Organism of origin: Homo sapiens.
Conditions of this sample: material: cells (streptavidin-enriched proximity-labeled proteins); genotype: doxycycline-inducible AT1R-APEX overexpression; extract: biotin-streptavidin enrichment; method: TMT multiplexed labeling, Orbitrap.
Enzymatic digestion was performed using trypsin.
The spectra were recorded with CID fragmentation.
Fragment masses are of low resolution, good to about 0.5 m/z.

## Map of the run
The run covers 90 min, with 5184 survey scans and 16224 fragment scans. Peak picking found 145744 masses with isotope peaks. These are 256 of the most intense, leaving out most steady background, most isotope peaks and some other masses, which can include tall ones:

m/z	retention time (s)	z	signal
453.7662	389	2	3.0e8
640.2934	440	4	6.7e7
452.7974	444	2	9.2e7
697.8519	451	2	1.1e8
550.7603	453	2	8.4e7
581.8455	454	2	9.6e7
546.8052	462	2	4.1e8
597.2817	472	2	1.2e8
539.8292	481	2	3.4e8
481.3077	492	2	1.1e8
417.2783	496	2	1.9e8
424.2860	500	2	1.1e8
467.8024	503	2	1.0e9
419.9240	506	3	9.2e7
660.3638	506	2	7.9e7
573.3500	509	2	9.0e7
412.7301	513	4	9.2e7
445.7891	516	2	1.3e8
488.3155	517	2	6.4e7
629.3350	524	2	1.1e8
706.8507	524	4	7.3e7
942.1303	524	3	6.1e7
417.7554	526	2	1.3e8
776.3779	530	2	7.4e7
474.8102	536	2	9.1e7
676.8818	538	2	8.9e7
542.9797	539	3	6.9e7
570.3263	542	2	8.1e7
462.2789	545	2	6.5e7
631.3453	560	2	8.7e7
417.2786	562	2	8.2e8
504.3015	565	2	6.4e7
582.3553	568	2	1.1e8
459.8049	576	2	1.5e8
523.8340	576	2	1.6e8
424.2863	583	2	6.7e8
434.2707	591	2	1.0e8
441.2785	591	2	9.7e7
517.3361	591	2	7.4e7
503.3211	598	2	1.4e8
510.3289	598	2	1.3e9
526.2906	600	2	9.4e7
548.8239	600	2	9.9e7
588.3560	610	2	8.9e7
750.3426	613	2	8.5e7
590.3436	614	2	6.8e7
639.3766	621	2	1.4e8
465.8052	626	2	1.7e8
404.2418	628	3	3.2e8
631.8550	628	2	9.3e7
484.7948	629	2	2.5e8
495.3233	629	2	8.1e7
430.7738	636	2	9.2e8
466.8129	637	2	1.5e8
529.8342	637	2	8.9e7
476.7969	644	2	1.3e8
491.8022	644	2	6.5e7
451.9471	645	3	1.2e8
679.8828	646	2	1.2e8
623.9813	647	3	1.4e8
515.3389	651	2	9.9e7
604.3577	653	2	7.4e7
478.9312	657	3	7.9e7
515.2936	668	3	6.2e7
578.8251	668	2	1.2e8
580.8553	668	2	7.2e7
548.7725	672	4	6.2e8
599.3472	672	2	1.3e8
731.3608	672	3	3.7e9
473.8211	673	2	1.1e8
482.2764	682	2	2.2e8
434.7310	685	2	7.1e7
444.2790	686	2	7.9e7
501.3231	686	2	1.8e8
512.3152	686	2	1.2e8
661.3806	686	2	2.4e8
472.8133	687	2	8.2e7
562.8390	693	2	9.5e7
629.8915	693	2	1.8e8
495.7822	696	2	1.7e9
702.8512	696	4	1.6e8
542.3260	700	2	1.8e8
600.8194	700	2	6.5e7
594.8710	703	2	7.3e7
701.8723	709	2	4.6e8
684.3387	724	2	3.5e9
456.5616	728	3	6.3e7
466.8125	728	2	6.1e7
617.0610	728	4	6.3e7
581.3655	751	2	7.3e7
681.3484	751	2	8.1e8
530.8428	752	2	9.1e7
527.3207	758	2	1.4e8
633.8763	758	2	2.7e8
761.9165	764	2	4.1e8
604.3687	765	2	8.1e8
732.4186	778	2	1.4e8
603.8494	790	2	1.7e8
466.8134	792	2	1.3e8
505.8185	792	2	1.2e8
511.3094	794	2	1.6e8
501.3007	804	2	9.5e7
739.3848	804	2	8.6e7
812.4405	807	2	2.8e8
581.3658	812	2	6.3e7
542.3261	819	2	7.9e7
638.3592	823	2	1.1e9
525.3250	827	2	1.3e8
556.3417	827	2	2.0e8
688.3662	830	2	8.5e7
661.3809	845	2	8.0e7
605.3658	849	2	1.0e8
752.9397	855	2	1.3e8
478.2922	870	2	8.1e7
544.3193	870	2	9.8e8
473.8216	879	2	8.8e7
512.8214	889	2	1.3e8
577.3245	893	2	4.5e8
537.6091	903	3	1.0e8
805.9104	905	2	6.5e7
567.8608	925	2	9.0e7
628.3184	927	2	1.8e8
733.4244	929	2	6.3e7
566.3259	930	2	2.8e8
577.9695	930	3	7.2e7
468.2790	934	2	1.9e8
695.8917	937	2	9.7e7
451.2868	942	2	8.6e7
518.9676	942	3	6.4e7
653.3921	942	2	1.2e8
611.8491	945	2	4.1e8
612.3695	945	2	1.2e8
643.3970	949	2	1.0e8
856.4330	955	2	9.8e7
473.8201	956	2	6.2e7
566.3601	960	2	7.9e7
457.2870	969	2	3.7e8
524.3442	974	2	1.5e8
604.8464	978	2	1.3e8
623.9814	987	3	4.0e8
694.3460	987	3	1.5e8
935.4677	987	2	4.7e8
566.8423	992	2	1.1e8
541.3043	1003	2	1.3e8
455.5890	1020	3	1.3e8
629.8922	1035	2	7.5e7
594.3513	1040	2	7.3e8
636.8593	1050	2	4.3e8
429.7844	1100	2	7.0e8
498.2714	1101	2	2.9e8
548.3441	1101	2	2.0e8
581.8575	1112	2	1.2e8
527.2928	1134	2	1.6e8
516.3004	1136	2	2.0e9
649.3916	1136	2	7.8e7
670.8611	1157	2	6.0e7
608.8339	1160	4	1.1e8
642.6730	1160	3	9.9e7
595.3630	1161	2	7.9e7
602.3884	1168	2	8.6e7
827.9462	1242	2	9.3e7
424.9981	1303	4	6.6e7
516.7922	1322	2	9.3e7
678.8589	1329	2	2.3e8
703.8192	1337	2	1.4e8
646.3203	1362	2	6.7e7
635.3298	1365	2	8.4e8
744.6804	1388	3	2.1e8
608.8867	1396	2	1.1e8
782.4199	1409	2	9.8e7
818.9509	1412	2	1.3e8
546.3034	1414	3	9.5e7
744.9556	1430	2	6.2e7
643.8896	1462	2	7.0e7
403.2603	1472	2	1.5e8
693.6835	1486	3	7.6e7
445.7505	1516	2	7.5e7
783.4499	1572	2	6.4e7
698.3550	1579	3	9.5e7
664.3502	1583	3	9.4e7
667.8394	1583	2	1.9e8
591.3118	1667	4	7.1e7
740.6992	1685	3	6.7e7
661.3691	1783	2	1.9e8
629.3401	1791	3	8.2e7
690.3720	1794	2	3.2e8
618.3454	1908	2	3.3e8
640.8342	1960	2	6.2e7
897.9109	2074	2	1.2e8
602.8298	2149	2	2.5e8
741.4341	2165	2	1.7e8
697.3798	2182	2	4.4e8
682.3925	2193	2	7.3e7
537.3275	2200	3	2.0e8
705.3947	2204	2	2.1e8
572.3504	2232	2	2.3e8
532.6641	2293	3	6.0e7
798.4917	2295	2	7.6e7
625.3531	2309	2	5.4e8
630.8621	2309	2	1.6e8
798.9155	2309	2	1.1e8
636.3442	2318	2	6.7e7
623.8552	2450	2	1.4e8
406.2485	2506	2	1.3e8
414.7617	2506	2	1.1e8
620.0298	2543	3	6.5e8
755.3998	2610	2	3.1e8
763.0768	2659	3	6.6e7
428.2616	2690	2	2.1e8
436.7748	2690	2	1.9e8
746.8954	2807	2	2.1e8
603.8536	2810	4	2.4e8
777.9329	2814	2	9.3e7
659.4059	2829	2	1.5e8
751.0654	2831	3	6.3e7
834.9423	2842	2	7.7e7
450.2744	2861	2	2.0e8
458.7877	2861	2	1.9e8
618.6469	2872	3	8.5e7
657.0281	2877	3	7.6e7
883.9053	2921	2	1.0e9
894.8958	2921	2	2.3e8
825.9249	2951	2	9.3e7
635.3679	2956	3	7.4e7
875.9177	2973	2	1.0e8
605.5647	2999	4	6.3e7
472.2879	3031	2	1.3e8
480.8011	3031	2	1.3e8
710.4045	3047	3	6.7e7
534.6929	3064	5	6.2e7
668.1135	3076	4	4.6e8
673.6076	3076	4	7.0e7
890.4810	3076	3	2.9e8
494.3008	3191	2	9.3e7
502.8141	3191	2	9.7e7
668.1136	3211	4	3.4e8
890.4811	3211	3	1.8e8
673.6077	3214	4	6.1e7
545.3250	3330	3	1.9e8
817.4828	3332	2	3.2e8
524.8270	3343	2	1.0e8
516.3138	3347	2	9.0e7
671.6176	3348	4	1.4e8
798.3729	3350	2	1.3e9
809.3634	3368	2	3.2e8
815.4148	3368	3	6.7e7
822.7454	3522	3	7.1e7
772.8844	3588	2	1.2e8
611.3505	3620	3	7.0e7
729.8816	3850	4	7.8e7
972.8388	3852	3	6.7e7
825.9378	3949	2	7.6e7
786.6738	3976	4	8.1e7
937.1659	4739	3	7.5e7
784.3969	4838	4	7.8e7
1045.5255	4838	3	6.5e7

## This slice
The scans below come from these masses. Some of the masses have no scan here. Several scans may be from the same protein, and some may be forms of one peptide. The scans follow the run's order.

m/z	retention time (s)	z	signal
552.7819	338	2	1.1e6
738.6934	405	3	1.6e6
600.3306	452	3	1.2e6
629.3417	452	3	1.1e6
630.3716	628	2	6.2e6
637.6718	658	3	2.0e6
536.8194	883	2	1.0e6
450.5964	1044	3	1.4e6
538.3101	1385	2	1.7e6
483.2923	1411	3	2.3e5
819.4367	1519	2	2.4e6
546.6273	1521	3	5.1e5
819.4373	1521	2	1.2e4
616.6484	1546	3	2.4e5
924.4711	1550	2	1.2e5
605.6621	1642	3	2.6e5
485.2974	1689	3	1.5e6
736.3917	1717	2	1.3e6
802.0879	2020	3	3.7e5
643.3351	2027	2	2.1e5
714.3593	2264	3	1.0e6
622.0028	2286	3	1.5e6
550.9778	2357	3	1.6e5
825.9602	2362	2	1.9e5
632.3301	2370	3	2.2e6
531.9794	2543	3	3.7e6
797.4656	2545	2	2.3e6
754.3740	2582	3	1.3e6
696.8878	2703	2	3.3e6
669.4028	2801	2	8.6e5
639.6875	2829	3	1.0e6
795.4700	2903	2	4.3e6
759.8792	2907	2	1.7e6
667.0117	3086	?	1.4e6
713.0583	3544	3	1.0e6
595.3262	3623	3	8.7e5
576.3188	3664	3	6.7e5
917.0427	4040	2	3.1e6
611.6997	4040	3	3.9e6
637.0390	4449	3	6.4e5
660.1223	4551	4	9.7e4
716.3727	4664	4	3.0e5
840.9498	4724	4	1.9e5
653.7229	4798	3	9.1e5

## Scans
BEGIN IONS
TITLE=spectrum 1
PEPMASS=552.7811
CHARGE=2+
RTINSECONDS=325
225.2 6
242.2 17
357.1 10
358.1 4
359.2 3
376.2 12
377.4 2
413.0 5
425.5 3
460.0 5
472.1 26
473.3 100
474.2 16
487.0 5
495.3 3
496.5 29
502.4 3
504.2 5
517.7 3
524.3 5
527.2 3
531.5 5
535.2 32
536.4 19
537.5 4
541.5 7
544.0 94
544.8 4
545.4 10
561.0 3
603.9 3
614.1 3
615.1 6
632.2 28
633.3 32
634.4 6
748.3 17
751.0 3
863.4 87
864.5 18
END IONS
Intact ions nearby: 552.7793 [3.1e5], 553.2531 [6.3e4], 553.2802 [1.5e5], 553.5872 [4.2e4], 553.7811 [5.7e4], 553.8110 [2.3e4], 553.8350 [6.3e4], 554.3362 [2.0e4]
Annotation: 376.2 y1 +K(+229.16) | 473.3 y2 +P | 633.3 y3 +C(+57.02) | 748.3 y4 +D | 863.4 y5 +D | 496.5 y6++ +Q | 242.2 b2 +IQ | 357.1 b3 +D | 472.1 b4 +D | 632.2 b5 +C(+57.02) | 225.2 b2-NH3 | 615.1 b5-NH3 | 544.0 p-H2O++ | 377.4 y1 isotope | 474.2 y2 isotope | 634.4 y3 isotope | 864.5 y5 isotope
Best hit: IQDDC(+57.02)PK(+229.16)
Assignment confidence: 0.99
Other contenders: nothing close

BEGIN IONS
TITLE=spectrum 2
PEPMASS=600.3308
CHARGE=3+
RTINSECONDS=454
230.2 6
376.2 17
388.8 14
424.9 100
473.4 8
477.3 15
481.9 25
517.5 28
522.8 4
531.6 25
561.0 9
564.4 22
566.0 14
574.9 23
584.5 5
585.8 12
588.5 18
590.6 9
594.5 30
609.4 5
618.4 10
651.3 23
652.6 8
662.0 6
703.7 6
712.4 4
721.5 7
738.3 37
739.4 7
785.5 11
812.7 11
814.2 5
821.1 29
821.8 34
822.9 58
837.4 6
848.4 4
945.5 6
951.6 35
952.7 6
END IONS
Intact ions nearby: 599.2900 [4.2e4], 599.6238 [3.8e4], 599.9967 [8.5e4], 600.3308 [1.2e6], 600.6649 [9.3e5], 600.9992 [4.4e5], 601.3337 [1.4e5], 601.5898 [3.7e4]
Annotation: 376.2 y1 +K(+229.16) | 477.3 y2 +T | 564.4 y3 +S | 651.3 y4 +S | 738.3 y5 +S | 837.4 y6 +V | 951.6 y7 +N | 848.4 b5 | 424.9 b5++ | 481.9 b6++ +N | 531.6 b7++ +V | 574.9 b8++ +S | 662.0 b10++ +SS | 712.4 b11++ +T | 721.5 y5-NH3 | 945.5 b6-NH3 | 566.0 b8-H2O++ | 609.4 b9-H2O++ | 618.4 b9++ or a3 | 594.5 p-H2O+++ | 739.4 y5 isotope | 952.7 y7 isotope
Best hit: (+229.16)-YRPSDNVSSSTK(+229.16)
Assignment confidence: 0.99
Other contenders: nothing close

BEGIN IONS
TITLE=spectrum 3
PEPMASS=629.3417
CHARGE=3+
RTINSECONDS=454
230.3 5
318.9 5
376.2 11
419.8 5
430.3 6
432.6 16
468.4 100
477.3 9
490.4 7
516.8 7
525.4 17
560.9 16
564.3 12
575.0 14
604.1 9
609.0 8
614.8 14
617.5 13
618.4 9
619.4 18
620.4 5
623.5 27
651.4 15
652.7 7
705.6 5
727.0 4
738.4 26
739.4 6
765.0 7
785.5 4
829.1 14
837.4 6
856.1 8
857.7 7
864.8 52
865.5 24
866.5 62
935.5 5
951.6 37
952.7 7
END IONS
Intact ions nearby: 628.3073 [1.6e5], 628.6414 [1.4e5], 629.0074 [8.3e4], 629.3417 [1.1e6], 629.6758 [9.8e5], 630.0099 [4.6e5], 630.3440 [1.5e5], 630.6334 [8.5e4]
Relative to scan 2, this peptide measures about 87.03 Da heavier. The two peak together, so the shorter may have broken off the longer in the ion source. Recurring here: scan 2's y1, y2, y3, y4, y5, y6 and y7. Shifted by that mass, divided by the ion's charge: scan 2's b5 to 935.5 (b6 here), b5++ to 468.4 (b6++ here), b6++ to 525.4 (b7++ here), b7++ to 575.0 (b8++ here), b10++ to 705.6 (b11++ here).
Annotation: 376.2 y1 +K(+229.16) | 477.3 y2 +T | 564.3 y3 +S | 651.4 y4 +S | 738.4 y5 +S | 837.4 y6 +V | 951.6 y7 +N | 785.5 y12++ | 318.9 b3++ +(+229.16)-SYR | 935.5 b6 +PSD | 468.4 b6++ | 525.4 b7++ +N | 575.0 b8++ +V | 705.6 b11++ +SSS | 619.4 b3-NH3 | 623.5 p-H2O+++ | 620.4 b3-NH3 isotope | 739.4 y5 isotope | 952.7 y7 isotope
Best hit: (+229.16)-SYRPSDNVSSSTK(+229.16)
Assignment confidence: 0.99
Other contenders: nothing close

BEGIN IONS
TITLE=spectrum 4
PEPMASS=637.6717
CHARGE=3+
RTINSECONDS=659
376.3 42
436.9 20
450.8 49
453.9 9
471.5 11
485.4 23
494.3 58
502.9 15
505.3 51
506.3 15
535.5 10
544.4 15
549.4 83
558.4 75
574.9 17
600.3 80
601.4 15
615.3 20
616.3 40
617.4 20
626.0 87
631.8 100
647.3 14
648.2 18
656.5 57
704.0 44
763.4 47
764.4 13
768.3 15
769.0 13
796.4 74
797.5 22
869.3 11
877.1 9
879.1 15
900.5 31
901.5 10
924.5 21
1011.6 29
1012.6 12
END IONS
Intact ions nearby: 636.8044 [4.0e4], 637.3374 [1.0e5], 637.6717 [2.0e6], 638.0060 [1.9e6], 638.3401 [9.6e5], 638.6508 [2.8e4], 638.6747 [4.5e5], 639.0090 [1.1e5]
Annotation: 376.3 y1 +K(+229.16) | 505.3 y2 +E | 796.4 y4 +YQ | 924.5 y5 +Q | 1011.6 y6 +S | 574.9 y7++ +H | 656.5 y8++ +Y | 600.3 b3 +(+229.16)-LQE | 763.4 b4 +Y | 900.5 b5 +H | 450.8 b5++ | 494.3 b6++ +S | 558.4 b7++ +Q | 704.0 b9++ +YQ | 768.3 b10++ +E | 615.3 y3-H2O | 453.9 y5-H2O++ | 647.3 y8-H2O++ | 485.4 b6-H2O++ | 549.4 b7-H2O++ | 631.8 p-H2O+++ | 601.4 b3 isotope | 764.4 b4 isotope | 797.5 y4 isotope | 901.5 b5 isotope | 1012.6 y6 isotope
Best hit: (+229.16)-LQEYHSQYQEK(+229.16)
Assignment confidence: 0.99
Other contenders: nothing close

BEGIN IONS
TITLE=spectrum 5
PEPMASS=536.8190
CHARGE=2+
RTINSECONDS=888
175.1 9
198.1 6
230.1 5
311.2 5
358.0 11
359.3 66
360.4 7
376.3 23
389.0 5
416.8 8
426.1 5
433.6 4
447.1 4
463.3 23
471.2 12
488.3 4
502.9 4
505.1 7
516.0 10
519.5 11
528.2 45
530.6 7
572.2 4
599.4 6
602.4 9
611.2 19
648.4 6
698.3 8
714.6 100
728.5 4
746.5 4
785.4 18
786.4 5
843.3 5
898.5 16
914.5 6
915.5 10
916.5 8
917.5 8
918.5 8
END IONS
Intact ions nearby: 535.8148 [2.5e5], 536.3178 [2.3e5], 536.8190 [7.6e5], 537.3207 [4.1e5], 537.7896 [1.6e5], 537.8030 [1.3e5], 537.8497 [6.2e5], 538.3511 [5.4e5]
Annotation: 175.1 y1 +R | 359.3 y3 +AL | 602.4 y5 +QD | 471.2 b3 +(+229.16)-GAL | 599.4 b4 +Q | 714.6 b5 +D | 785.4 b6 +A | 898.5 b7 +L | 698.3 y6-NH3 | 358.0 b2 or y6++ | 528.2 p-H2O++ | 360.4 y3 isotope
Best hit: (+229.16)-GALQDALR
Assignment confidence: 0.99
Other contenders: nothing close

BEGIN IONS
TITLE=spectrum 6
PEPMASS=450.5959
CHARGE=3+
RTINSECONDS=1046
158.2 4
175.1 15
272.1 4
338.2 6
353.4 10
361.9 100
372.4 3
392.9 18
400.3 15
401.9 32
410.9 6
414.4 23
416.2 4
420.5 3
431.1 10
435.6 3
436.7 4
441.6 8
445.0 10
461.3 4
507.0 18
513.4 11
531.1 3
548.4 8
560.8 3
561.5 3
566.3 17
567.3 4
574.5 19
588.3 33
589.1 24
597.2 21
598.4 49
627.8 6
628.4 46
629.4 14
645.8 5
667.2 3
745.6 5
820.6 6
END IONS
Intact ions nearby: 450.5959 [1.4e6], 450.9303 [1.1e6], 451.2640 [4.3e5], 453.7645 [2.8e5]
Annotation: 175.1 y1 +R | 338.2 y2 +Y | 566.3 y4 +DL | 361.9 y5++ +R | 400.3 b2 +(+229.16)-GL | 513.4 b3 +I | 628.4 b4 +D | 392.9 b5++ +R | 507.0 b7++ +DL | 588.3 b8++ +Y | 158.2 y1-NH3 | 441.6 b6-H2O++ | 372.4 a2 | 445.0 p-H2O+++ | 567.3 y4 isotope | 629.4 b4 isotope
Best hit: (+229.16)-GLIDRDLYR
Assignment confidence: 0.90
Other contenders: nothing close

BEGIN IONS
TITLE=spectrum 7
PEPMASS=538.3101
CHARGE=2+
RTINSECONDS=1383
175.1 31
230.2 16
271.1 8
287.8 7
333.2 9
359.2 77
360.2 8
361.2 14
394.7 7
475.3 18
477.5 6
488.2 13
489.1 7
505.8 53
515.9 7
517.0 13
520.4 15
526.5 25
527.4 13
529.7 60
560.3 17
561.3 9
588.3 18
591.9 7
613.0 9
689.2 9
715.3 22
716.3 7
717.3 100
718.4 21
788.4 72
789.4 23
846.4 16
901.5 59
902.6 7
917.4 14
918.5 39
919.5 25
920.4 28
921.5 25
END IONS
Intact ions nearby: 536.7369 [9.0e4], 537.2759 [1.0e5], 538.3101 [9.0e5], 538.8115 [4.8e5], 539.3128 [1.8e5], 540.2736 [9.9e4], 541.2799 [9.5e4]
Annotation: 175.1 y1 +R | 359.2 y3 +AL | 488.2 y4 +E | 715.3 y6 +NI | 361.2 b1 +(+229.16)-M | 475.3 b2 +N | 588.3 b3 +I | 717.3 b4 +E | 788.4 b5 +A | 901.5 b6 +L | 271.1 y2-NH3 | 333.2 a1 | 560.3 a3 | 529.7 p-H2O++ | 360.2 y3 isotope | 716.3 y6 isotope | 718.4 b4 isotope | 789.4 b5 isotope | 902.6 b6 isotope
Best hit: (+229.16)-MNIEALR
Assignment confidence: 0.99
Other contenders: nothing close

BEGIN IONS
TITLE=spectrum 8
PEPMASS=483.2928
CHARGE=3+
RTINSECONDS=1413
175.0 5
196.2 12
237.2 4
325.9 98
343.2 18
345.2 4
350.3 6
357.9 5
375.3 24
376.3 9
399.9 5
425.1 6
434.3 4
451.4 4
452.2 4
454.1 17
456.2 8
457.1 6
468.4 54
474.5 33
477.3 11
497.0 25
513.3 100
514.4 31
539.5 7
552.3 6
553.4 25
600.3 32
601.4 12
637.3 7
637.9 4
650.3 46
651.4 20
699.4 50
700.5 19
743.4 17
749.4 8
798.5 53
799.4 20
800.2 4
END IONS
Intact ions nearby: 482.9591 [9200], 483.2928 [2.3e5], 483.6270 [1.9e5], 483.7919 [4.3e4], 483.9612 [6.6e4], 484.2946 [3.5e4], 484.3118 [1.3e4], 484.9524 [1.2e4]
Annotation: 175.0 y1 +R | 343.2 y3 +PA | 456.2 y4 +L | 513.3 y5 +G | 650.3 y6 +H | 325.9 y6++ | 749.4 y7 +V | 375.3 y7++ | 474.5 y9++ +VV | 552.3 y11++ +VG | 345.2 b1 +(+229.16)-D | 600.3 b4 +VGV | 699.4 b5 +V | 798.5 b6 +V | 399.9 b6++ | 468.4 b7++ +H | 497.0 b8++ +G | 553.4 b9++ +L | 637.3 b11++ +PA | 477.3 p-H2O+++ | 514.4 y5 isotope | 601.4 b4 isotope | 651.4 y6 isotope | 700.5 b5 isotope | 799.4 b6 isotope
Best hit: (+229.16)-DVGVVVHGLPAR
Assignment confidence: 0.99
Other contenders: nothing close

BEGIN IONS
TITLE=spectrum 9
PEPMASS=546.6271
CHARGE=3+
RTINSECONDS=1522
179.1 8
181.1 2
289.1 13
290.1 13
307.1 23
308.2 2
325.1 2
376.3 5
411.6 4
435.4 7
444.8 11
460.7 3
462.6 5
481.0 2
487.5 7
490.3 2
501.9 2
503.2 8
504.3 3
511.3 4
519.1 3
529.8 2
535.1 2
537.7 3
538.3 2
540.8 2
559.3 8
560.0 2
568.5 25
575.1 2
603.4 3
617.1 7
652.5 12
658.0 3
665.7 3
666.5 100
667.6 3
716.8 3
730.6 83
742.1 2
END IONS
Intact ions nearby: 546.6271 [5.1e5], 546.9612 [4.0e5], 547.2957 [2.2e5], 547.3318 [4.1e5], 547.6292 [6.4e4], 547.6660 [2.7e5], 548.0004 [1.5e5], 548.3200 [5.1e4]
Annotation: 179.1 y1 +C(+57.02) | 307.1 y2 +Q | 503.2 y4 +PV | 460.7 b6++ | 511.3 b7++ +T | 568.5 b8++ +N | 666.5 b10++ +PV | 730.6 b11++ +Q | 289.1 y2-H2O | 290.1 y2-NH3 | 559.3 b8-H2O++ | 504.3 y4 isotope
Best hit: (+229.16)-HLQVNVTNPVQC(+57.02)
Assignment confidence: 0.99
Other contenders: nothing close

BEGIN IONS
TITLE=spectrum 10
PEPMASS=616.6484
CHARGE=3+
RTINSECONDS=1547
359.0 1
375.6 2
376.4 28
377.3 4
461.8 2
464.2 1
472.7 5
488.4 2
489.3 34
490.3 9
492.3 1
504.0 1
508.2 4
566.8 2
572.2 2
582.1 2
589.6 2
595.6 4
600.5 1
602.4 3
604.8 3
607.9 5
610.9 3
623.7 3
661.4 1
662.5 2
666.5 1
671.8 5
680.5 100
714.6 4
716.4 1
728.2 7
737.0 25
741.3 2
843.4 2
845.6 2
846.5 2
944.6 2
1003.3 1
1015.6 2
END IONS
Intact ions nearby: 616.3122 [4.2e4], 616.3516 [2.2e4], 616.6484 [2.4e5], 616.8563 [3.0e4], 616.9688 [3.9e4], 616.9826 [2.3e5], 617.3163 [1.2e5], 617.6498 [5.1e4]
Annotation: 376.4 y1 +K(+229.16) | 489.3 y2 +L | 602.4 y3 +L | 845.6 y5 +EN | 843.4 b5 | 1003.3 b6 +C(+57.02) | 623.7 b8++ +EN | 680.5 b9++ +L | 737.0 b10++ +L | 377.3 y1 isotope | 490.3 y2 isotope
Best hit: (+229.16)-YM(+15.99)STDC(+57.02)ENLLK(+229.16)
Assignment confidence: 0.99
Other contenders: nothing close

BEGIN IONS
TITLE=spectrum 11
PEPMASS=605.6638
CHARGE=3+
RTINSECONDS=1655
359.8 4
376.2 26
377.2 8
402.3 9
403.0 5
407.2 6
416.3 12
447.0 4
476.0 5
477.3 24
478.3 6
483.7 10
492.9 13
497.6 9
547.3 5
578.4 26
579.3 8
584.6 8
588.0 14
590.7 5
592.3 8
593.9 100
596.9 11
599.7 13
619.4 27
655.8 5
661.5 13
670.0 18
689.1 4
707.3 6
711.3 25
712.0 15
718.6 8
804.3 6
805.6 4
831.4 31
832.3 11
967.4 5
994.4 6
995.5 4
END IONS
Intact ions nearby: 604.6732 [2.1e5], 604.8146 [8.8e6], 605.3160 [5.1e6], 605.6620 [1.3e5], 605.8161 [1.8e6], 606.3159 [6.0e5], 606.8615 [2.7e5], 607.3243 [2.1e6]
Annotation: 376.2 y1 +K(+229.16) | 578.4 y3 +TT | 707.3 y4 +E | 492.9 y6++ +YN | 718.6 b5 | 831.4 b6 +I | 416.3 b6++ | 994.4 b7 +Y | 497.6 b7++ | 619.4 b9++ +NE | 804.3 y5-NH3 | 407.2 b6-H2O++ | 711.3 b11-H2O++ | 477.3 y2 or b2 | 670.0 y10++ or b10++ | 599.7 p-H2O+++ | 377.2 y1 isotope | 579.3 y3 isotope | 832.3 b6 isotope | 995.5 b7 isotope
Best hit: (+229.16)-SC(+57.02)IAGIYNETTK(+229.16)
Assignment confidence: 0.99
Other contenders: nothing close

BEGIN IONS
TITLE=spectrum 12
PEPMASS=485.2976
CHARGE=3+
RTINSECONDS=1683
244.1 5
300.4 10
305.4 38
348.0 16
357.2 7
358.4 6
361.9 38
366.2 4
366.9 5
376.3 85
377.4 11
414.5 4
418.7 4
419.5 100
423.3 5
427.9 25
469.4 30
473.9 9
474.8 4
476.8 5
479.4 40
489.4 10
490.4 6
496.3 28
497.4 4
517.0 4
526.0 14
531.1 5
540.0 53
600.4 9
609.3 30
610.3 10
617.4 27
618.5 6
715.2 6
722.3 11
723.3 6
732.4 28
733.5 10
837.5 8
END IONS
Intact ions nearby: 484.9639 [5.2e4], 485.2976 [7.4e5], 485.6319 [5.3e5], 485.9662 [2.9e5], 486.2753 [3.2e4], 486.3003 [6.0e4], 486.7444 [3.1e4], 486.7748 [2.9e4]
Annotation: 376.3 y1 +K(+229.16) | 489.4 y2 +L | 617.4 y3 +Q | 732.4 y4 +D | 366.9 y4++ | 423.3 y5++ +L | 496.3 b2 +(+229.16)-EH | 609.3 b3 +L | 305.4 b3++ | 722.3 b4 +L | 361.9 b4++ | 837.5 b5 +D | 419.5 b5++ | 540.0 b7++ +QL | 600.4 y3-NH3 | 479.4 p-H2O+++ | 377.4 y1 isotope | 497.4 b2 isotope | 610.3 b3 isotope | 618.5 y3 isotope | 723.3 b4 isotope | 733.5 y4 isotope
Best hit: (+229.16)-EHLLDQLK(+229.16)
Assignment confidence: 0.99
Other contenders: nothing close

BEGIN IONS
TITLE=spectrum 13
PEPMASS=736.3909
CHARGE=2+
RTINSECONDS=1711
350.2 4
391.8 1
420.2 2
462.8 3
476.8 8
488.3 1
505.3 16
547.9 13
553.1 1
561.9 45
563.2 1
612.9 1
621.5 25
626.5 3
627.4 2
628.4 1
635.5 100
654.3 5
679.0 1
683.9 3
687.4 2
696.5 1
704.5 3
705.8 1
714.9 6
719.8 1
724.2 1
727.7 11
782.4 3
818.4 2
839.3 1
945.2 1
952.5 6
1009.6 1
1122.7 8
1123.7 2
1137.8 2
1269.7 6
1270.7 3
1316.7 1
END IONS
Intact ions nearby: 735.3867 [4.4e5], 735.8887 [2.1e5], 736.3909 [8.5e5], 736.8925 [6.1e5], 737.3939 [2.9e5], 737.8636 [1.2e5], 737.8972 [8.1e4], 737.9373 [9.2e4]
Annotation: 350.2 y3 +FPS | 654.3 b4 | 782.4 b5 +Q | 420.2 b6++ +G | 952.5 b7 +I | 476.8 b7++ | 505.3 b8++ +G | 1122.7 b9 +L | 561.9 b9++ | 1269.7 b10 +F | 635.5 b10++ | 683.9 b11++ +P | 727.7 p-H2O++ | 1123.7 b9 isotope | 1270.7 b10 isotope
Best hit: (+229.16)-GETHQGIGLFPS
Assignment confidence: 0.99
Other contenders: nothing close

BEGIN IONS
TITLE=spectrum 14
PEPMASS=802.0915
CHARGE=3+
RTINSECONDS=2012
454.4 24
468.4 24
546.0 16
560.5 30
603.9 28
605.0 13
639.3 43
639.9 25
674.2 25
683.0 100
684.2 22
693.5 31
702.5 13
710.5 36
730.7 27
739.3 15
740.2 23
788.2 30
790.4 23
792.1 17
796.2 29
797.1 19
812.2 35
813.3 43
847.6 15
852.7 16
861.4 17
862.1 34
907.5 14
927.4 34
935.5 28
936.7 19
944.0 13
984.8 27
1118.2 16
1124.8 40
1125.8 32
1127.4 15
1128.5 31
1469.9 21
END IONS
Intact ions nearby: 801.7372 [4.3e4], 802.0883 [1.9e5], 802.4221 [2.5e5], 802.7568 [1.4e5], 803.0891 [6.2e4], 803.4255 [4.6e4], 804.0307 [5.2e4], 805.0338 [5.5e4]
Annotation: 812.2 y6 | 927.4 y7 +D | 1127.4 y9 +SL | 710.5 b4 | 935.5 b6 +PQ | 468.4 b6++ | 560.5 b8++ +PS | 603.9 b9++ +S | 639.3 b10++ +A | 683.0 b11++ +S | 739.3 b12++ +L | 861.4 b14++ +DE | 852.7 b14-H2O++ | 907.5 a6 | 790.4 b5-NH3 or y14-H2O++ | 796.2 p-H2O+++
Best hit: (+229.16)-QRPVPQPSSASLDEYTLMR
Assignment confidence: 0.90
Other contenders: nothing close

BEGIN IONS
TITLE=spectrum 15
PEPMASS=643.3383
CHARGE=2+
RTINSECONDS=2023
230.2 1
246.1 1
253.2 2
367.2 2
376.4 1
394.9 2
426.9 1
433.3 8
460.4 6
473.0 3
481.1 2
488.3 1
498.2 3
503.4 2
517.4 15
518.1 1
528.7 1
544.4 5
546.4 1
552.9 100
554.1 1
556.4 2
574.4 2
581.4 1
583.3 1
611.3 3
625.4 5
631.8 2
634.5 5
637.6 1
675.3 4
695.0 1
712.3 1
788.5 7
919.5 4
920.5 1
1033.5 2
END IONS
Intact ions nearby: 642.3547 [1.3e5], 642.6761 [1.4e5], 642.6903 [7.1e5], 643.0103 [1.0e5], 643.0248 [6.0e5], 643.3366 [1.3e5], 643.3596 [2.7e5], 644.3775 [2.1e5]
Annotation: 253.2 y2 +AY | 367.2 y3 +N | 498.2 y4 +M | 611.3 y5 +L | 503.4 b3 +(+229.16)-TTA | 574.4 b4 +A | 675.3 b5 +T | 788.5 b6 +L | 919.5 b7 +M | 1033.5 b8 +N | 517.4 b8++ | 481.1 y4-NH3 | 556.4 b4-H2O | 634.5 p-H2O++ | 920.5 b7 isotope
Best hit: (+229.16)-TTAATLMNAY
Assignment confidence: 0.99
Other contenders: nothing close

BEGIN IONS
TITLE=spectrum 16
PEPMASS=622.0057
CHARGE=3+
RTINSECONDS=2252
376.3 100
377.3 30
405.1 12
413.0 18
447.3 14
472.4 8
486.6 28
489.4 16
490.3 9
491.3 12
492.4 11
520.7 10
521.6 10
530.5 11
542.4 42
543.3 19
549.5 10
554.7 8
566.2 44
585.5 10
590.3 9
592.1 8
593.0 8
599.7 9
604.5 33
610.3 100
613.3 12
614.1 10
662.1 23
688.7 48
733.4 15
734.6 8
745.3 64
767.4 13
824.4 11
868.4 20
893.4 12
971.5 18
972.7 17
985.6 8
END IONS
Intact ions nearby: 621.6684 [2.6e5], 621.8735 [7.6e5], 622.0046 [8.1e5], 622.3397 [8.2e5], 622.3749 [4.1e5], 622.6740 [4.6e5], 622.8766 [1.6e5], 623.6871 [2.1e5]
Annotation: 376.3 y1 +K(+229.16) | 489.4 y2 +I | 604.5 y3 +D | 733.4 y4 +E | 893.4 y5 +C(+57.02) | 447.3 y5++ | 520.7 y6++ +F | 549.5 y7++ +G | 613.3 y8++ +Q | 662.1 y9++ +P | 542.4 b3 +(+229.16)-LAQ | 767.4 b5 +PQ | 824.4 b6 +G | 413.0 b6++ | 971.5 b7 +F | 566.2 b8++ +C(+57.02) | 688.7 b10++ +ED | 745.3 b11++ +I | 472.4 y2-NH3 | 377.3 y1 isotope | 543.3 b3 isotope
Best hit: (+229.16)-LAQPQGFC(+57.02)EDIK(+229.16)
Assignment confidence: 0.99
Other contenders: nothing close

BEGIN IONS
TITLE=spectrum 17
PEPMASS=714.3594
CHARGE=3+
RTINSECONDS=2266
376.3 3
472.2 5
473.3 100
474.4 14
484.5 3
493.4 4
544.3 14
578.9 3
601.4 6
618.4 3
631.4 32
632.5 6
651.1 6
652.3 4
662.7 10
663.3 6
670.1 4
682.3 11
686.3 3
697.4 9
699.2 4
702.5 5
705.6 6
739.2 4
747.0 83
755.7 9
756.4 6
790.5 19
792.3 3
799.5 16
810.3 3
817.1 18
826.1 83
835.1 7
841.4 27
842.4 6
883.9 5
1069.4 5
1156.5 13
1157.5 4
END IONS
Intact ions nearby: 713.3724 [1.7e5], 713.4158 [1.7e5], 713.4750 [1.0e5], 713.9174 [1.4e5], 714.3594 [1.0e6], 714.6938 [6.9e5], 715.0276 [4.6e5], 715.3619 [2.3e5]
Annotation: 376.3 y1 +K(+229.16) | 473.3 y2 +P | 544.3 y3 +A | 631.4 y4 +S | 493.4 y8++ | 651.1 y11++ +PMS | 841.4 b5 | 1069.4 b7 +PM | 1156.5 b8 +S | 578.9 b8++ | 662.7 b10++ +PA | 755.7 b12++ +SV | 835.1 b14++ +SA | 618.4 b9-H2O++ | 697.4 b11-H2O++ | 747.0 b12-H2O++ | 790.5 b13-H2O++ | 826.1 b14-H2O++ | 682.3 a4 | 799.5 b13++ or y6-H2O | 474.4 y2 isotope | 632.5 y4 isotope | 842.4 b5 isotope | 1157.5 b8 isotope
Best hit: (+229.16)-SDDYMPMSPASVSAPK(+229.16)
Assignment confidence: 0.99
Other contenders: nothing close

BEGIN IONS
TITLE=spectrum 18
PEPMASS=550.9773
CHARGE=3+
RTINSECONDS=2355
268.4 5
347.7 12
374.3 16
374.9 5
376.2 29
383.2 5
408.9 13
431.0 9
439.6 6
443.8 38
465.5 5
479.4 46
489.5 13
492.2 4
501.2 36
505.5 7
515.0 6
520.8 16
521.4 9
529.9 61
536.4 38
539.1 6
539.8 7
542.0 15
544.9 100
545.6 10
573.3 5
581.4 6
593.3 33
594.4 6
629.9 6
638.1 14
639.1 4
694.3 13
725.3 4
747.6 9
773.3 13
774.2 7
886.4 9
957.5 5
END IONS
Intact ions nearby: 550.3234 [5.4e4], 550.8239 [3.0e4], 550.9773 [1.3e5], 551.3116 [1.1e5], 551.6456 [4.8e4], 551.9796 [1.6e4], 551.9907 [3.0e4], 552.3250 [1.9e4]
Annotation: 376.2 y1 +K(+229.16) | 536.4 y2 +C(+57.02) | 593.3 y3 +G | 694.3 y4 +T | 347.7 y4++ | 383.2 y5++ +A | 439.6 y6++ +L | 539.8 y8++ +SI | 573.3 b3 +(+229.16)-DDI | 773.3 b5 +SI | 886.4 b6 +L | 443.8 b6++ | 957.5 b7 +A | 479.4 b7++ | 529.9 b8++ +T | 638.1 b10++ +GC(+57.02) | 374.3 y5-H2O++ | 520.8 b8-H2O++ | 544.9 p-H2O+++ | 594.4 y3 isotope | 774.2 b5 isotope
Best hit: (+229.16)-DDISILATGC(+57.02)K(+229.16)
Assignment confidence: 0.99
Other contenders: nothing close

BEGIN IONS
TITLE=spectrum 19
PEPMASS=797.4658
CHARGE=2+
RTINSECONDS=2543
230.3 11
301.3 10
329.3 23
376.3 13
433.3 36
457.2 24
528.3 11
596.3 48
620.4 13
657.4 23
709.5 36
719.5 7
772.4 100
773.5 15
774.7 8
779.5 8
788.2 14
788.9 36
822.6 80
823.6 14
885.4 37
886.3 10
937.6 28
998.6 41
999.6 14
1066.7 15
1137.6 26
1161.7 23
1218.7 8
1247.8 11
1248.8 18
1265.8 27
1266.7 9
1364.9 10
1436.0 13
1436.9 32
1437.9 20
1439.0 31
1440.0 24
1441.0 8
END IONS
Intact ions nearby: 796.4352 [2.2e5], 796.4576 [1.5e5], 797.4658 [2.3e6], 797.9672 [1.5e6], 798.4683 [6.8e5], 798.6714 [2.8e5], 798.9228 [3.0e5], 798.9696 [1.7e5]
Annotation: 376.3 y1 +K(+229.16) | 433.3 y2 +G | 596.3 y3 +Y | 709.5 y4 +L | 822.6 y5 +L | 937.6 y6 +D | 1066.7 y7 +E | 1137.6 y8 +A | 1265.8 y9 +Q | 329.3 b1 +(+229.16)-V | 457.2 b2 +Q | 528.3 b3 +A | 657.4 b4 +E | 772.4 b5 +D | 885.4 b6 +L | 998.6 b7 +L | 1161.7 b8 +Y | 1218.7 b9 +G | 301.3 a1 | 788.9 p-H2O++ | 773.5 b5 isotope | 823.6 y5 isotope | 886.3 b6 isotope | 999.6 b7 isotope | 1266.7 y9 isotope
Best hit: (+229.16)-VQAEDLLYGK(+229.16)
Assignment confidence: 0.99
Other contenders: nothing close

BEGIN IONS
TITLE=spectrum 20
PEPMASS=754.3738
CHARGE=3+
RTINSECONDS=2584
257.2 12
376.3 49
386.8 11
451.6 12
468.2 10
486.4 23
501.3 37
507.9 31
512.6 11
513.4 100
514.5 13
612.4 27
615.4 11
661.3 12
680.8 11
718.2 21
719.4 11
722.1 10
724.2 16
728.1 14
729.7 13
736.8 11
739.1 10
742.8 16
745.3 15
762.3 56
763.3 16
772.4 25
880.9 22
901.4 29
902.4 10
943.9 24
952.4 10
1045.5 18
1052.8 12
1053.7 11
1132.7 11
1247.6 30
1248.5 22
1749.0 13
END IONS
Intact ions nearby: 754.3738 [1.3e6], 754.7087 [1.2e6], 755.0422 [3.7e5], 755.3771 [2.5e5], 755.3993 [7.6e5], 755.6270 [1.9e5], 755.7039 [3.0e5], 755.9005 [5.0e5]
Annotation: 376.3 y1 +K(+229.16) | 513.4 y2 +H | 257.2 y2++ | 612.4 y3 +V | 772.4 y4 +C(+57.02) | 386.8 y4++ | 901.4 y5 +E | 507.9 y6++ +I | 880.9 y12++ | 501.3 b3 +(+229.16)-VGD | 661.3 b4 +C(+57.02) | 762.3 b5 +T | 1045.5 b7 +PW | 1132.7 b8 +S | 1247.6 b9 +D | 680.8 b10++ +I | 745.3 b11++ +E | 943.9 b14++ +C(+57.02)VH | 615.4 b9-H2O++ | 736.8 b11-H2O++ or b11-NH3++ | 514.5 y2 isotope | 763.3 b5 isotope | 902.4 y5 isotope | 1248.5 b9 isotope
Best hit: (+229.16)-VGDC(+57.02)TPWSDIEC(+57.02)VHK(+229.16)
Assignment confidence: 0.99
Other contenders: nothing close

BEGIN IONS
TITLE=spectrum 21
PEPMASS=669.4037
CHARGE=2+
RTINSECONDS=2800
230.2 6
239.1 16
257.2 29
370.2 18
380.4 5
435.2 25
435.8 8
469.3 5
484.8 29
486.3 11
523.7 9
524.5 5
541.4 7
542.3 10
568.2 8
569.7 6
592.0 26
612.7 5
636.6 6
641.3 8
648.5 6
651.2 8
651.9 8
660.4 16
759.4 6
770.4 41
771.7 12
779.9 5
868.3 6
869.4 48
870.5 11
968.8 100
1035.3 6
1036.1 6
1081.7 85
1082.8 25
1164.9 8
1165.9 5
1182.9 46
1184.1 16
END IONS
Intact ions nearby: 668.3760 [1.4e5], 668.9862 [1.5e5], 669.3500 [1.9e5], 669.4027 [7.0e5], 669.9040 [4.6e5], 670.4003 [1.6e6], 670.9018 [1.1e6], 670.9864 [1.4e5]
Annotation: 257.2 y2 +TH | 370.2 y3 +I | 469.3 y4 +V | 568.2 y5 +V | 542.3 b3 +(+229.16)-LQA | 641.3 b4 +V | 770.4 b5 +E | 869.4 b6 +V | 968.8 b7 +V | 1081.7 b8 +I | 1182.9 b9 +T | 239.1 y2-H2O | 1164.9 b9-H2O | 660.4 p-H2O++ | 870.5 b6 isotope | 1082.8 b8 isotope | 1165.9 b9-H2O isotope
Best hit: (+229.16)-LQAVEVVITH
Assignment confidence: 0.99
Other contenders: nothing close

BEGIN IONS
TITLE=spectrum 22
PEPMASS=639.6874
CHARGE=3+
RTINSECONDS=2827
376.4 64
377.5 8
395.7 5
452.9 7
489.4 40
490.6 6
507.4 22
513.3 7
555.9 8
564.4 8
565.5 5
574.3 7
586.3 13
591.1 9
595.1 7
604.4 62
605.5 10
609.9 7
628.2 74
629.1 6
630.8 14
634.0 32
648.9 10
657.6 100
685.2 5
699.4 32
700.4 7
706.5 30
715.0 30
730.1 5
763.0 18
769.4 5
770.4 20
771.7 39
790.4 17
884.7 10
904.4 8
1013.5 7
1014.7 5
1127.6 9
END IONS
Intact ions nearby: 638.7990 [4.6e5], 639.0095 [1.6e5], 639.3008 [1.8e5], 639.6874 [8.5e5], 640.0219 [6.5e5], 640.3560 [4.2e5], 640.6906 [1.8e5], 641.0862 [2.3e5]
Annotation: 376.4 y1 +K(+229.16) | 489.4 y2 +L | 604.4 y3 +D | 790.4 y4 +W | 395.7 y4++ | 904.4 y5 +N | 452.9 y5++ | 574.3 y7++ +NE | 609.9 y8++ +A | 586.3 b4 | 699.4 b5 +I | 770.4 b6 +A | 884.7 b7 +N | 1013.5 b8 +E | 507.4 b8++ | 1127.6 b9 +N | 564.4 b9++ | 657.6 b10++ +W | 715.0 b11++ +D | 771.7 b12++ +L | 634.0 p-H2O+++ | 377.5 y1 isotope | 490.6 y2 isotope | 605.5 y3 isotope | 700.4 b5 isotope | 1014.7 b8 isotope
Best hit: (+229.16)-VGEAIANENWDLK(+229.16)
Assignment confidence: 0.99
Other contenders: nothing close

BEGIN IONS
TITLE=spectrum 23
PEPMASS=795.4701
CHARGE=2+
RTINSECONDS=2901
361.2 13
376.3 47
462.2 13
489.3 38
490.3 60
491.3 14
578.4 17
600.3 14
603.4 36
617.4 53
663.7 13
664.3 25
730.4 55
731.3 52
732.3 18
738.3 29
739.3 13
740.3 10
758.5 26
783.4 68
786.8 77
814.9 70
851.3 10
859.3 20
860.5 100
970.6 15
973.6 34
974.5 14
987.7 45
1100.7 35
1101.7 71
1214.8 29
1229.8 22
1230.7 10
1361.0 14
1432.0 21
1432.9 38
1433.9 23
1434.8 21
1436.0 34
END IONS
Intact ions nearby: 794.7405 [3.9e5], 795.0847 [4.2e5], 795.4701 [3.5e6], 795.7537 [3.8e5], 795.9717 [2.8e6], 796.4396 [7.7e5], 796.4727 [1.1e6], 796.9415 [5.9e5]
Annotation: 376.3 y1 +K(+229.16) | 489.3 y2 +L | 617.4 y3 +Q | 730.4 y4 +I | 987.7 y6 +QE | 1100.7 y7 +L | 1229.8 y8 +E | 361.2 b1 +(+229.16)-M | 490.3 b2 +E | 603.4 b3 +L | 860.5 b5 +QE | 973.6 b6 +I | 1101.7 b7 +Q | 1214.8 b8 +L | 600.3 y3-NH3 | 970.6 y6-NH3 | 462.2 a2 | 786.8 p-H2O++ | 491.3 b2 isotope | 974.5 b6 isotope | 1230.7 y8 isotope
Best hit: (+229.16)-MELQEIQLK(+229.16)
Assignment confidence: 0.80
Other contenders: (+229.16)-MEIQEIQLK(+229.16) (prob. 0.20)
The I/L forms fit the peaks equally well.

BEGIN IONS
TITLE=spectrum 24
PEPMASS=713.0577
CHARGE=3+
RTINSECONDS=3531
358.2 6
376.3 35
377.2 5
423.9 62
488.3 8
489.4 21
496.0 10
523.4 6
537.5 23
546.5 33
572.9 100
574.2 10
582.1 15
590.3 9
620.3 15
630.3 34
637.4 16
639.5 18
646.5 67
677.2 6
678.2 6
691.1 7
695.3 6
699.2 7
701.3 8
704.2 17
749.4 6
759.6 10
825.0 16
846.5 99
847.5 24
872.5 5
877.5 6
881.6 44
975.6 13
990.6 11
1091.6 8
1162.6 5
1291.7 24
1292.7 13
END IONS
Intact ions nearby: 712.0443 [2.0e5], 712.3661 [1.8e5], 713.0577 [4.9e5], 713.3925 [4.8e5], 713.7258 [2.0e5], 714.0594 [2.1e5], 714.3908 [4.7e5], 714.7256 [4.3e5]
Annotation: 376.3 y1 +K(+229.16) | 489.4 y2 +I | 620.3 y3 +M | 749.4 y4 +E | 846.5 y5 +P | 423.9 y5++ | 975.6 y6 +E | 488.3 y6++ | 574.2 y8++ +TA | 590.3 b3 +(+229.16)-NFV | 877.5 b6 +TAD | 990.6 b7 +L | 496.0 b7++ | 1091.6 b8 +T | 546.5 b8++ | 1162.6 b9 +A | 582.1 b9++ | 1291.7 b10 +E | 646.5 b10++ | 759.6 b12++ +PE | 825.0 b13++ +M | 881.6 b14++ +I | 358.2 y1-H2O | 537.5 b8-H2O++ | 572.9 b9-H2O++ | 637.4 b10-H2O++ | 872.5 b14-H2O++ | 377.2 y1 isotope | 847.5 y5 isotope | 1292.7 b10 isotope
Best hit: (+229.16)-NFVTADLTAEPEMIK(+229.16)
Assignment confidence: 0.99
Other contenders: nothing close

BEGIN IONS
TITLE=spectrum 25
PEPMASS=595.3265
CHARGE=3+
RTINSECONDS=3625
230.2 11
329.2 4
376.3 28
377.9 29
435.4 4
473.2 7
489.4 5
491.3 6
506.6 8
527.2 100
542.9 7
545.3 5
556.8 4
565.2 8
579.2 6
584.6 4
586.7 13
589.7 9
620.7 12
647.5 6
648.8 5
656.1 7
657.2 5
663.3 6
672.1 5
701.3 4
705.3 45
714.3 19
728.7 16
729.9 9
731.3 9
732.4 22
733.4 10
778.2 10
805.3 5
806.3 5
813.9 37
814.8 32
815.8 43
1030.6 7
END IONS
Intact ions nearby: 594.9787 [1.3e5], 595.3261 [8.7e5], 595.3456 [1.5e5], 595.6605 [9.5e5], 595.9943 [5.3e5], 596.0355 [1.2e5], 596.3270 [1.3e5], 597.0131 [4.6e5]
Annotation: 376.3 y1 +K(+229.16) | 491.3 y2 +D | 732.4 y4 +LQ | 435.4 y5++ +D(+21.98) | 672.1 y9++ | 728.7 y10++ +L | 329.2 b1 +(+229.16)-V | 731.3 b4 +LC(+57.02)E | 647.5 b9++ | 705.3 b10++ +D | 473.2 y2-H2O | 527.2 y7++ or b7++ | 714.3 y4-H2O or b4-NH3 | 589.7 p-H2O+++ | 733.4 y4 isotope
Best hit: (+229.16)-VLC(+57.02)ELADLQDK(+229.16) and a sodium ion in place of a proton (+21.982 Da), position not fixed by the fragments
Assignment confidence: 0.90
Other contenders: nothing close

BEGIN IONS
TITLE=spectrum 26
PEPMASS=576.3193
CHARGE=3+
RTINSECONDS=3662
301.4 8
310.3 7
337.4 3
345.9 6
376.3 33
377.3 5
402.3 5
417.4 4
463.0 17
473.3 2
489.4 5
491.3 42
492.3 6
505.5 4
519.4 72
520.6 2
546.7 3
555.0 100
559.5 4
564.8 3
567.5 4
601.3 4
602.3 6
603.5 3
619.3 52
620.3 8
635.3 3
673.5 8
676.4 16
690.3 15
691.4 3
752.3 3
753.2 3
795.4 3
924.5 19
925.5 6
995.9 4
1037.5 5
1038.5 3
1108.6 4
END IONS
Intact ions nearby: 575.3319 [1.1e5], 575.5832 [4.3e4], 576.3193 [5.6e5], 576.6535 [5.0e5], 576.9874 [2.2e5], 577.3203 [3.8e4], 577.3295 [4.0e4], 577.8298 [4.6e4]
Annotation: 619.3 y5 | 310.3 y5++ | 690.3 y6 +A | 345.9 y6++ | 924.5 b4 | 463.0 b4++ | 1037.5 b5 +I | 519.4 b5++ | 1108.6 b6 +A | 555.0 b6++ | 601.3 y5-H2O | 620.3 y5 isotope | 691.4 y6 isotope | 925.5 b4 isotope | 1038.5 b5 isotope
Best hit: (+229.16)-EAK(+229.16)HIAEEADR
Assignment confidence: 0.75
Other contenders: nothing close

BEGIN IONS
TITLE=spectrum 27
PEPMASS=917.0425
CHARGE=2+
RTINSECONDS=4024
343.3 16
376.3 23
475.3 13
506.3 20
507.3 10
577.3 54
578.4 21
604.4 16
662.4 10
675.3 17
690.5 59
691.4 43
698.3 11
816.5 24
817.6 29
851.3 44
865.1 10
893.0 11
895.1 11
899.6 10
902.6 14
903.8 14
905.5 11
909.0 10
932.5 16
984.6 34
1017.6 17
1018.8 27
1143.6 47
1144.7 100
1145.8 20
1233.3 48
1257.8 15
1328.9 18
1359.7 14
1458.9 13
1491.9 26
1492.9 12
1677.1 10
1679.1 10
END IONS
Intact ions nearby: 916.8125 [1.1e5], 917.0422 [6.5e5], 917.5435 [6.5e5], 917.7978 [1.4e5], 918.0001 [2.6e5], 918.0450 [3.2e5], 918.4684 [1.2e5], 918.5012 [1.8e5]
Annotation: 376.3 y1 +K(+229.16) | 475.3 y2 +V | 604.4 y3 +E | 816.5 y5 +LV | 1143.6 y8 +PDD | 343.3 b1 +(+229.16)-I | 506.3 b2 +Y | 577.3 b3 +A | 690.5 b4 +L | 902.6 b6 +PD | 1017.6 b7 +D | 662.4 a4 | 909.0 p-NH3++ | 578.4 b3 isotope
Best hit: (+229.16)-IYALPDDLVEVK(+229.16)
Assignment confidence: 0.99
Other contenders: nothing close

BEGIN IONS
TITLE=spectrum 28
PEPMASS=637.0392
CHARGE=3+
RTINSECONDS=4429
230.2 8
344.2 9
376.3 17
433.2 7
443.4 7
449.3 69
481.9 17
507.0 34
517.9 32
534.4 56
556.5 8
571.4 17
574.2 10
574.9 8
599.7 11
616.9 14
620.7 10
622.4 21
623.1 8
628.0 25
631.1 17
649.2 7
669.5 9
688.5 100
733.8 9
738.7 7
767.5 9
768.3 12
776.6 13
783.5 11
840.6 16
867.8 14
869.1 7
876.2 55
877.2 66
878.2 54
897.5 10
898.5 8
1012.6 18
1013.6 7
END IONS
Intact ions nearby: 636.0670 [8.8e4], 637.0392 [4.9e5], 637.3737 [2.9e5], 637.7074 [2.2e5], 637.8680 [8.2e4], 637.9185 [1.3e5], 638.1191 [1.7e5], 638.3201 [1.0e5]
Annotation: 376.3 y1 +K(+229.16) | 433.2 y2 +G | 534.4 y3 +T | 571.4 y8++ | 620.7 y9++ +V | 733.8 y11++ +LI | 783.5 y12++ +V | 344.2 b1 +(+229.16)-N | 443.4 b2 +V | 556.5 b3 +L | 669.5 b4 +I | 688.5 b10++ | 738.7 b11++ +T | 767.5 b12++ +G | 449.3 y6++ or b6++ | 507.0 y7++ or b7++ | 897.5 y6 or b6 | 1012.6 y7 or b7 | 631.1 p-H2O+++
Best hit: (+229.16)-NVLIVEDIIDTGK(+229.16) with a sodium ion in place of a proton (+21.982 Da); the site is not settled
Assignment confidence: 0.90
Other contenders: nothing close

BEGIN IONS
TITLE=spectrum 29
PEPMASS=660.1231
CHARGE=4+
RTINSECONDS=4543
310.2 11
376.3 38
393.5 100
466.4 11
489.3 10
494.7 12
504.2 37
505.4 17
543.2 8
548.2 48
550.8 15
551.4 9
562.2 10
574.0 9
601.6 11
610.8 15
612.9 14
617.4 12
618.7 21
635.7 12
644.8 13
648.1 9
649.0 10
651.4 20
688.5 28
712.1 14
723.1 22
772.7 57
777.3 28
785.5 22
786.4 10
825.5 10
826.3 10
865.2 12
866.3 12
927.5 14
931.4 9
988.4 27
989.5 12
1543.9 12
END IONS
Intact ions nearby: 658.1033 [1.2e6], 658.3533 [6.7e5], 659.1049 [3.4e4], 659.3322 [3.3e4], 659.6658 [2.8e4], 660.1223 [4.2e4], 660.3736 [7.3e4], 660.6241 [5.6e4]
Annotation: 376.3 y1 +K(+229.16) | 504.2 y2 +Q | 617.4 y3 +L | 785.5 y5 +PA | 393.5 y5++ | 548.2 y8++ +PIV | 777.3 y12++ | 825.5 y13++ +P | 931.4 b6 | 466.4 b6++ | 988.4 b7 +G | 723.1 b11++ | 1543.9 b12 +V | 772.7 b12++ | 688.5 y4 or b4 | 786.4 y5 isotope | 989.5 b7 isotope
Best hit: (+229.16)-ELTDNEGPPDFVPIVPALQK(+229.16)
Assignment confidence: 0.90
Other contenders: nothing close

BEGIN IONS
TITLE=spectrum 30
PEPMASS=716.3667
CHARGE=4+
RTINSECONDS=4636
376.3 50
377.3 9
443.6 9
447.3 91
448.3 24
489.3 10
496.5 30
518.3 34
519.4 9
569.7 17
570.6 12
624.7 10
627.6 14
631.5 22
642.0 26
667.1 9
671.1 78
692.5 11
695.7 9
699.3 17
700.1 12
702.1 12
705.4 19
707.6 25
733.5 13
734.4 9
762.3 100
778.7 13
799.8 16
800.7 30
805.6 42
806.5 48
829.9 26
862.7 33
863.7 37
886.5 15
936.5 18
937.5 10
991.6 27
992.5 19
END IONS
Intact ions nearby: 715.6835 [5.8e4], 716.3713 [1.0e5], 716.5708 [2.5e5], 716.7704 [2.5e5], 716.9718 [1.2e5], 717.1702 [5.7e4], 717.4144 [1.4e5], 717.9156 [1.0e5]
Annotation: 376.3 y1 +K(+229.16) | 447.3 y2 +A | 518.3 y3 +A | 733.5 y5 +SQ | 762.3 y11++ | 805.6 y12++ +S | 862.7 y13++ +D | 936.5 y14++ +F | 699.3 b5 | 991.6 b7 +YE | 671.1 b10++ +FDS | 800.7 b12++ +PY | 377.3 y1 isotope | 448.3 y2 isotope | 519.4 y3 isotope | 992.5 b7 isotope
Best hit: (+229.16)-ILAGDYEFDSPYWDDISQAAK(+229.16)
Assignment confidence: 0.90
Other contenders: nothing close

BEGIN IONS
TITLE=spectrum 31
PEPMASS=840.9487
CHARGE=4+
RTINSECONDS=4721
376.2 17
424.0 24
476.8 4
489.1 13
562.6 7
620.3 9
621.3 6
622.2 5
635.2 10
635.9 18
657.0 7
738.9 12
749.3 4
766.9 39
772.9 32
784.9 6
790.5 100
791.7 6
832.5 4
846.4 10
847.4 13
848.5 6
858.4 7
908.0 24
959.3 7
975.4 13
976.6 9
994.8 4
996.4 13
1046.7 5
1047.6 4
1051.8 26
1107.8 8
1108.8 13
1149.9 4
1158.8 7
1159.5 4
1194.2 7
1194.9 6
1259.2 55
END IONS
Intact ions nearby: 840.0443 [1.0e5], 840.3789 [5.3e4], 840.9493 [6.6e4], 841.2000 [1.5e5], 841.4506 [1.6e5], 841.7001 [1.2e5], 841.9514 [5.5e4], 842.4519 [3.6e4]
Against scan 24, this peptide measures about 1223.61 Da heavier. Shared peaks include scan 24's y1, y3, y4, y5, y5++ and y6. Shifted by that mass, divided by the ion's charge: scan 24's b7++ to 1107.8 (b19++ here).
Annotation: 376.2 y1 +K(+229.16) | 620.3 y3 +MI | 749.3 y4 +E | 846.4 y5 +P | 424.0 y5++ | 975.4 y6 +E | 476.8 b7++ | 635.2 b10++ +GLF | 784.9 b13++ +PSN | 858.4 b14++ +F | 1107.8 b19++ | 489.1 a3 or y2 | 976.6 y6 isotope
Best hit: (+229.16)-GETHQGIGLFPSNFVTADLTAEPEMIK(+229.16)
Assignment confidence: 0.90
Other contenders: nothing close

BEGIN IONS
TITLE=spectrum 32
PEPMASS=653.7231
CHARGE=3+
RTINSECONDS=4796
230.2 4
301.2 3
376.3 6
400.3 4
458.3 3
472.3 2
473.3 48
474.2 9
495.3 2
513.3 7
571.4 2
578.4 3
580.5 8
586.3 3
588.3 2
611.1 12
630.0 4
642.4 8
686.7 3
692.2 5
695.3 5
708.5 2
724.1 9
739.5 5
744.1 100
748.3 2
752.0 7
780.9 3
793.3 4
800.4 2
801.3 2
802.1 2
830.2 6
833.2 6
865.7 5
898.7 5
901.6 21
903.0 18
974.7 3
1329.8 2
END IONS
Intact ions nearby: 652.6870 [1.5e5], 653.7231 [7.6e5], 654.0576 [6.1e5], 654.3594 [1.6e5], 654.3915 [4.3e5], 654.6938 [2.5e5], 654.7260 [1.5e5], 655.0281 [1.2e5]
Annotation: 376.3 y1 +K(+229.16) | 473.3 y2 +P | 588.3 y3 +D | 611.1 y9++ | 724.1 y11++ +PE | 780.9 y12++ +I | 830.2 y13++ +V | 301.2 b1 +(+229.16)-A | 400.3 b2 +V | 513.3 b3 +I | 739.5 b5 +PE | 580.5 b9++ | 630.0 b10++ +V | 686.7 b11++ +L | 744.1 b12++ +D | 495.3 b3-H2O | 474.2 y2 isotope
Best hit: (+229.16)-AVIPEAVVEVLDPK(+229.16) and a sodium ion in place of a proton (+21.982 Da), position not fixed by the fragments
Assignment confidence: 0.90
Other contenders: nothing close

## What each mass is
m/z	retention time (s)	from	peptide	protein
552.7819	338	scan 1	IQDDC(+57.02)PK(+229.16)	AGTR1
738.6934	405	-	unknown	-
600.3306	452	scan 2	(+229.16)-YRPSDNVSSSTK(+229.16)	AGTR1
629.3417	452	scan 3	(+229.16)-SYRPSDNVSSSTK(+229.16)	AGTR1
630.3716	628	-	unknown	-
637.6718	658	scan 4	(+229.16)-LQEYHSQYQEK(+229.16)	PIK3R3
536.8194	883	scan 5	(+229.16)-GALQDALR	PCNT
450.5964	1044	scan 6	(+229.16)-GLIDRDLYR	DSP
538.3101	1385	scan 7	(+229.16)-MNIEALR	CTNNAL1
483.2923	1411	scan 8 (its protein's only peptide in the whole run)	(+229.16)-DVGVVVHGLPAR	PLD2 (rests on one peptide)
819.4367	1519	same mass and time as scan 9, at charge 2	(+229.16)-HLQVNVTNPVQC(+57.02)	MYO1D
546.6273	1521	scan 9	(+229.16)-HLQVNVTNPVQC(+57.02)	MYO1D
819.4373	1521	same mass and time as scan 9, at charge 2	(+229.16)-HLQVNVTNPVQC(+57.02)	MYO1D
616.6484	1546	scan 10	(+229.16)-YM(+15.99)STDC(+57.02)ENLLK(+229.16)	MARK3 (or a close relative)
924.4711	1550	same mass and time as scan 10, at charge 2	(+229.16)-YM(+15.99)STDC(+57.02)ENLLK(+229.16)	MARK3 (or a close relative)
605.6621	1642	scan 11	(+229.16)-SC(+57.02)IAGIYNETTK(+229.16)	DSP
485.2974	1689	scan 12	(+229.16)-EHLLDQLK(+229.16)	KIF11
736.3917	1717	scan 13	(+229.16)-GETHQGIGLFPS	STAM
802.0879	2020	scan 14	(+229.16)-QRPVPQPSSASLDEYTLMR	IRS2
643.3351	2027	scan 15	(+229.16)-TTAATLMNAY	KIF11
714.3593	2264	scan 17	(+229.16)-SDDYMPMSPASVSAPK(+229.16)	IRS2
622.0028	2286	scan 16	(+229.16)-LAQPQGFC(+57.02)EDIK(+229.16)	JCAD
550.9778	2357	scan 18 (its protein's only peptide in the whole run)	(+229.16)-DDISILATGC(+57.02)K(+229.16)	TP53BP1 (rests on one peptide)
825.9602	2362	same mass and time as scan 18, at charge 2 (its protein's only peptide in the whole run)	(+229.16)-DDISILATGC(+57.02)K(+229.16)	TP53BP1 (rests on one peptide)
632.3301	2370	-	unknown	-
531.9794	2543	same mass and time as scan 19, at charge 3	(+229.16)-VQAEDLLYGK(+229.16)	PIK3R3
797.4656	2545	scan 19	(+229.16)-VQAEDLLYGK(+229.16)	PIK3R3
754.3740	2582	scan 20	(+229.16)-VGDC(+57.02)TPWSDIEC(+57.02)VHK(+229.16)	TNFRSF10B
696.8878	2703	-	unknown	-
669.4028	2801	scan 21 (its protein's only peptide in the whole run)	(+229.16)-LQAVEVVITH	CARHSP1 (rests on one peptide)
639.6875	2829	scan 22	(+229.16)-VGEAIANENWDLK(+229.16)	CTNNAL1
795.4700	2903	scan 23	(+229.16)-MELQEIQLK(+229.16) (I or L uncertain)	TPM3 (or a close relative)
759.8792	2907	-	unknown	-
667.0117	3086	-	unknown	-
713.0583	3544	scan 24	(+229.16)-NFVTADLTAEPEMIK(+229.16)	STAM
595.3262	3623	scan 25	(+229.16)-VLC(+57.02)ELADLQDK(+229.16) and a sodium ion in place of a proton (+21.982 Da), position not fixed by the fragments	TCP1
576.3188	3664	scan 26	(+229.16)-EAK(+229.16)HIAEEADR (uncertain)	TPM3 (or a close relative), if the peptide is right
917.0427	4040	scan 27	(+229.16)-IYALPDDLVEVK(+229.16)	PLS1
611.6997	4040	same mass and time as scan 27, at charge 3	(+229.16)-IYALPDDLVEVK(+229.16)	PLS1
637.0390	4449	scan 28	(+229.16)-NVLIVEDIIDTGK(+229.16) and a sodium ion in place of a proton (+21.982 Da), position not fixed by the fragments	HPRT1
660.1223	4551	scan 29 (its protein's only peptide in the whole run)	(+229.16)-ELTDNEGPPDFVPIVPALQK(+229.16)	KIF26B (rests on one peptide)
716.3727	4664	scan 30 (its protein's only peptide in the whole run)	(+229.16)-ILAGDYEFDSPYWDDISQAAK(+229.16)	CAMKV (rests on one peptide)
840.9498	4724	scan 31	(+229.16)-GETHQGIGLFPSNFVTADLTAEPEMIK(+229.16)	STAM
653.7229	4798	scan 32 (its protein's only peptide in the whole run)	(+229.16)-AVIPEAVVEVLDPK(+229.16) + a sodium ion in place of a proton (+21.982 Da) (site open)	PRMT3 (rests on one peptide)

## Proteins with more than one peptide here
- Scans 1, 2 and 3: 3 peptides of Type-1 angiotensin II receptor (AGTR1, P30556). These scans cover residues 14-20 and 338-350 of its 359 residues.
- Scans 4 and 19: 2 peptides of Phosphatidylinositol 3-kinase regulatory subunit gamma (PIK3R3, Q92569). These scans cover residues 181-191 and 366-375 of its 461 residues.
- Scans 6 and 11: 2 peptides of Desmoplakin (DSP, P15924). These scans cover residues 2152-2160 and 2258-2269 of its 2871 residues.
- Scans 7 and 22: 2 peptides of Alpha-catulin (CTNNAL1, Q9UBT7). These scans cover residues 85-97 and 301-307 of its 734 residues.
- Scans 12 and 15: 2 peptides of Kinesin-like protein KIF11 (KIF11, P52732). These scans cover residues 222-231 and 945-952 of its 1056 residues.
- Scans 13, 24 and 31: 3 peptides of Signal transducing adapter molecule 1 (STAM, Q92783). These scans cover residues 250-276 of its 540 residues.
- Scans 14 and 17: 2 peptides of Insulin receptor substrate 2 (IRS2, Q9Y4H2). These scans cover residues 584-602 and 672-687 of its 1338 residues.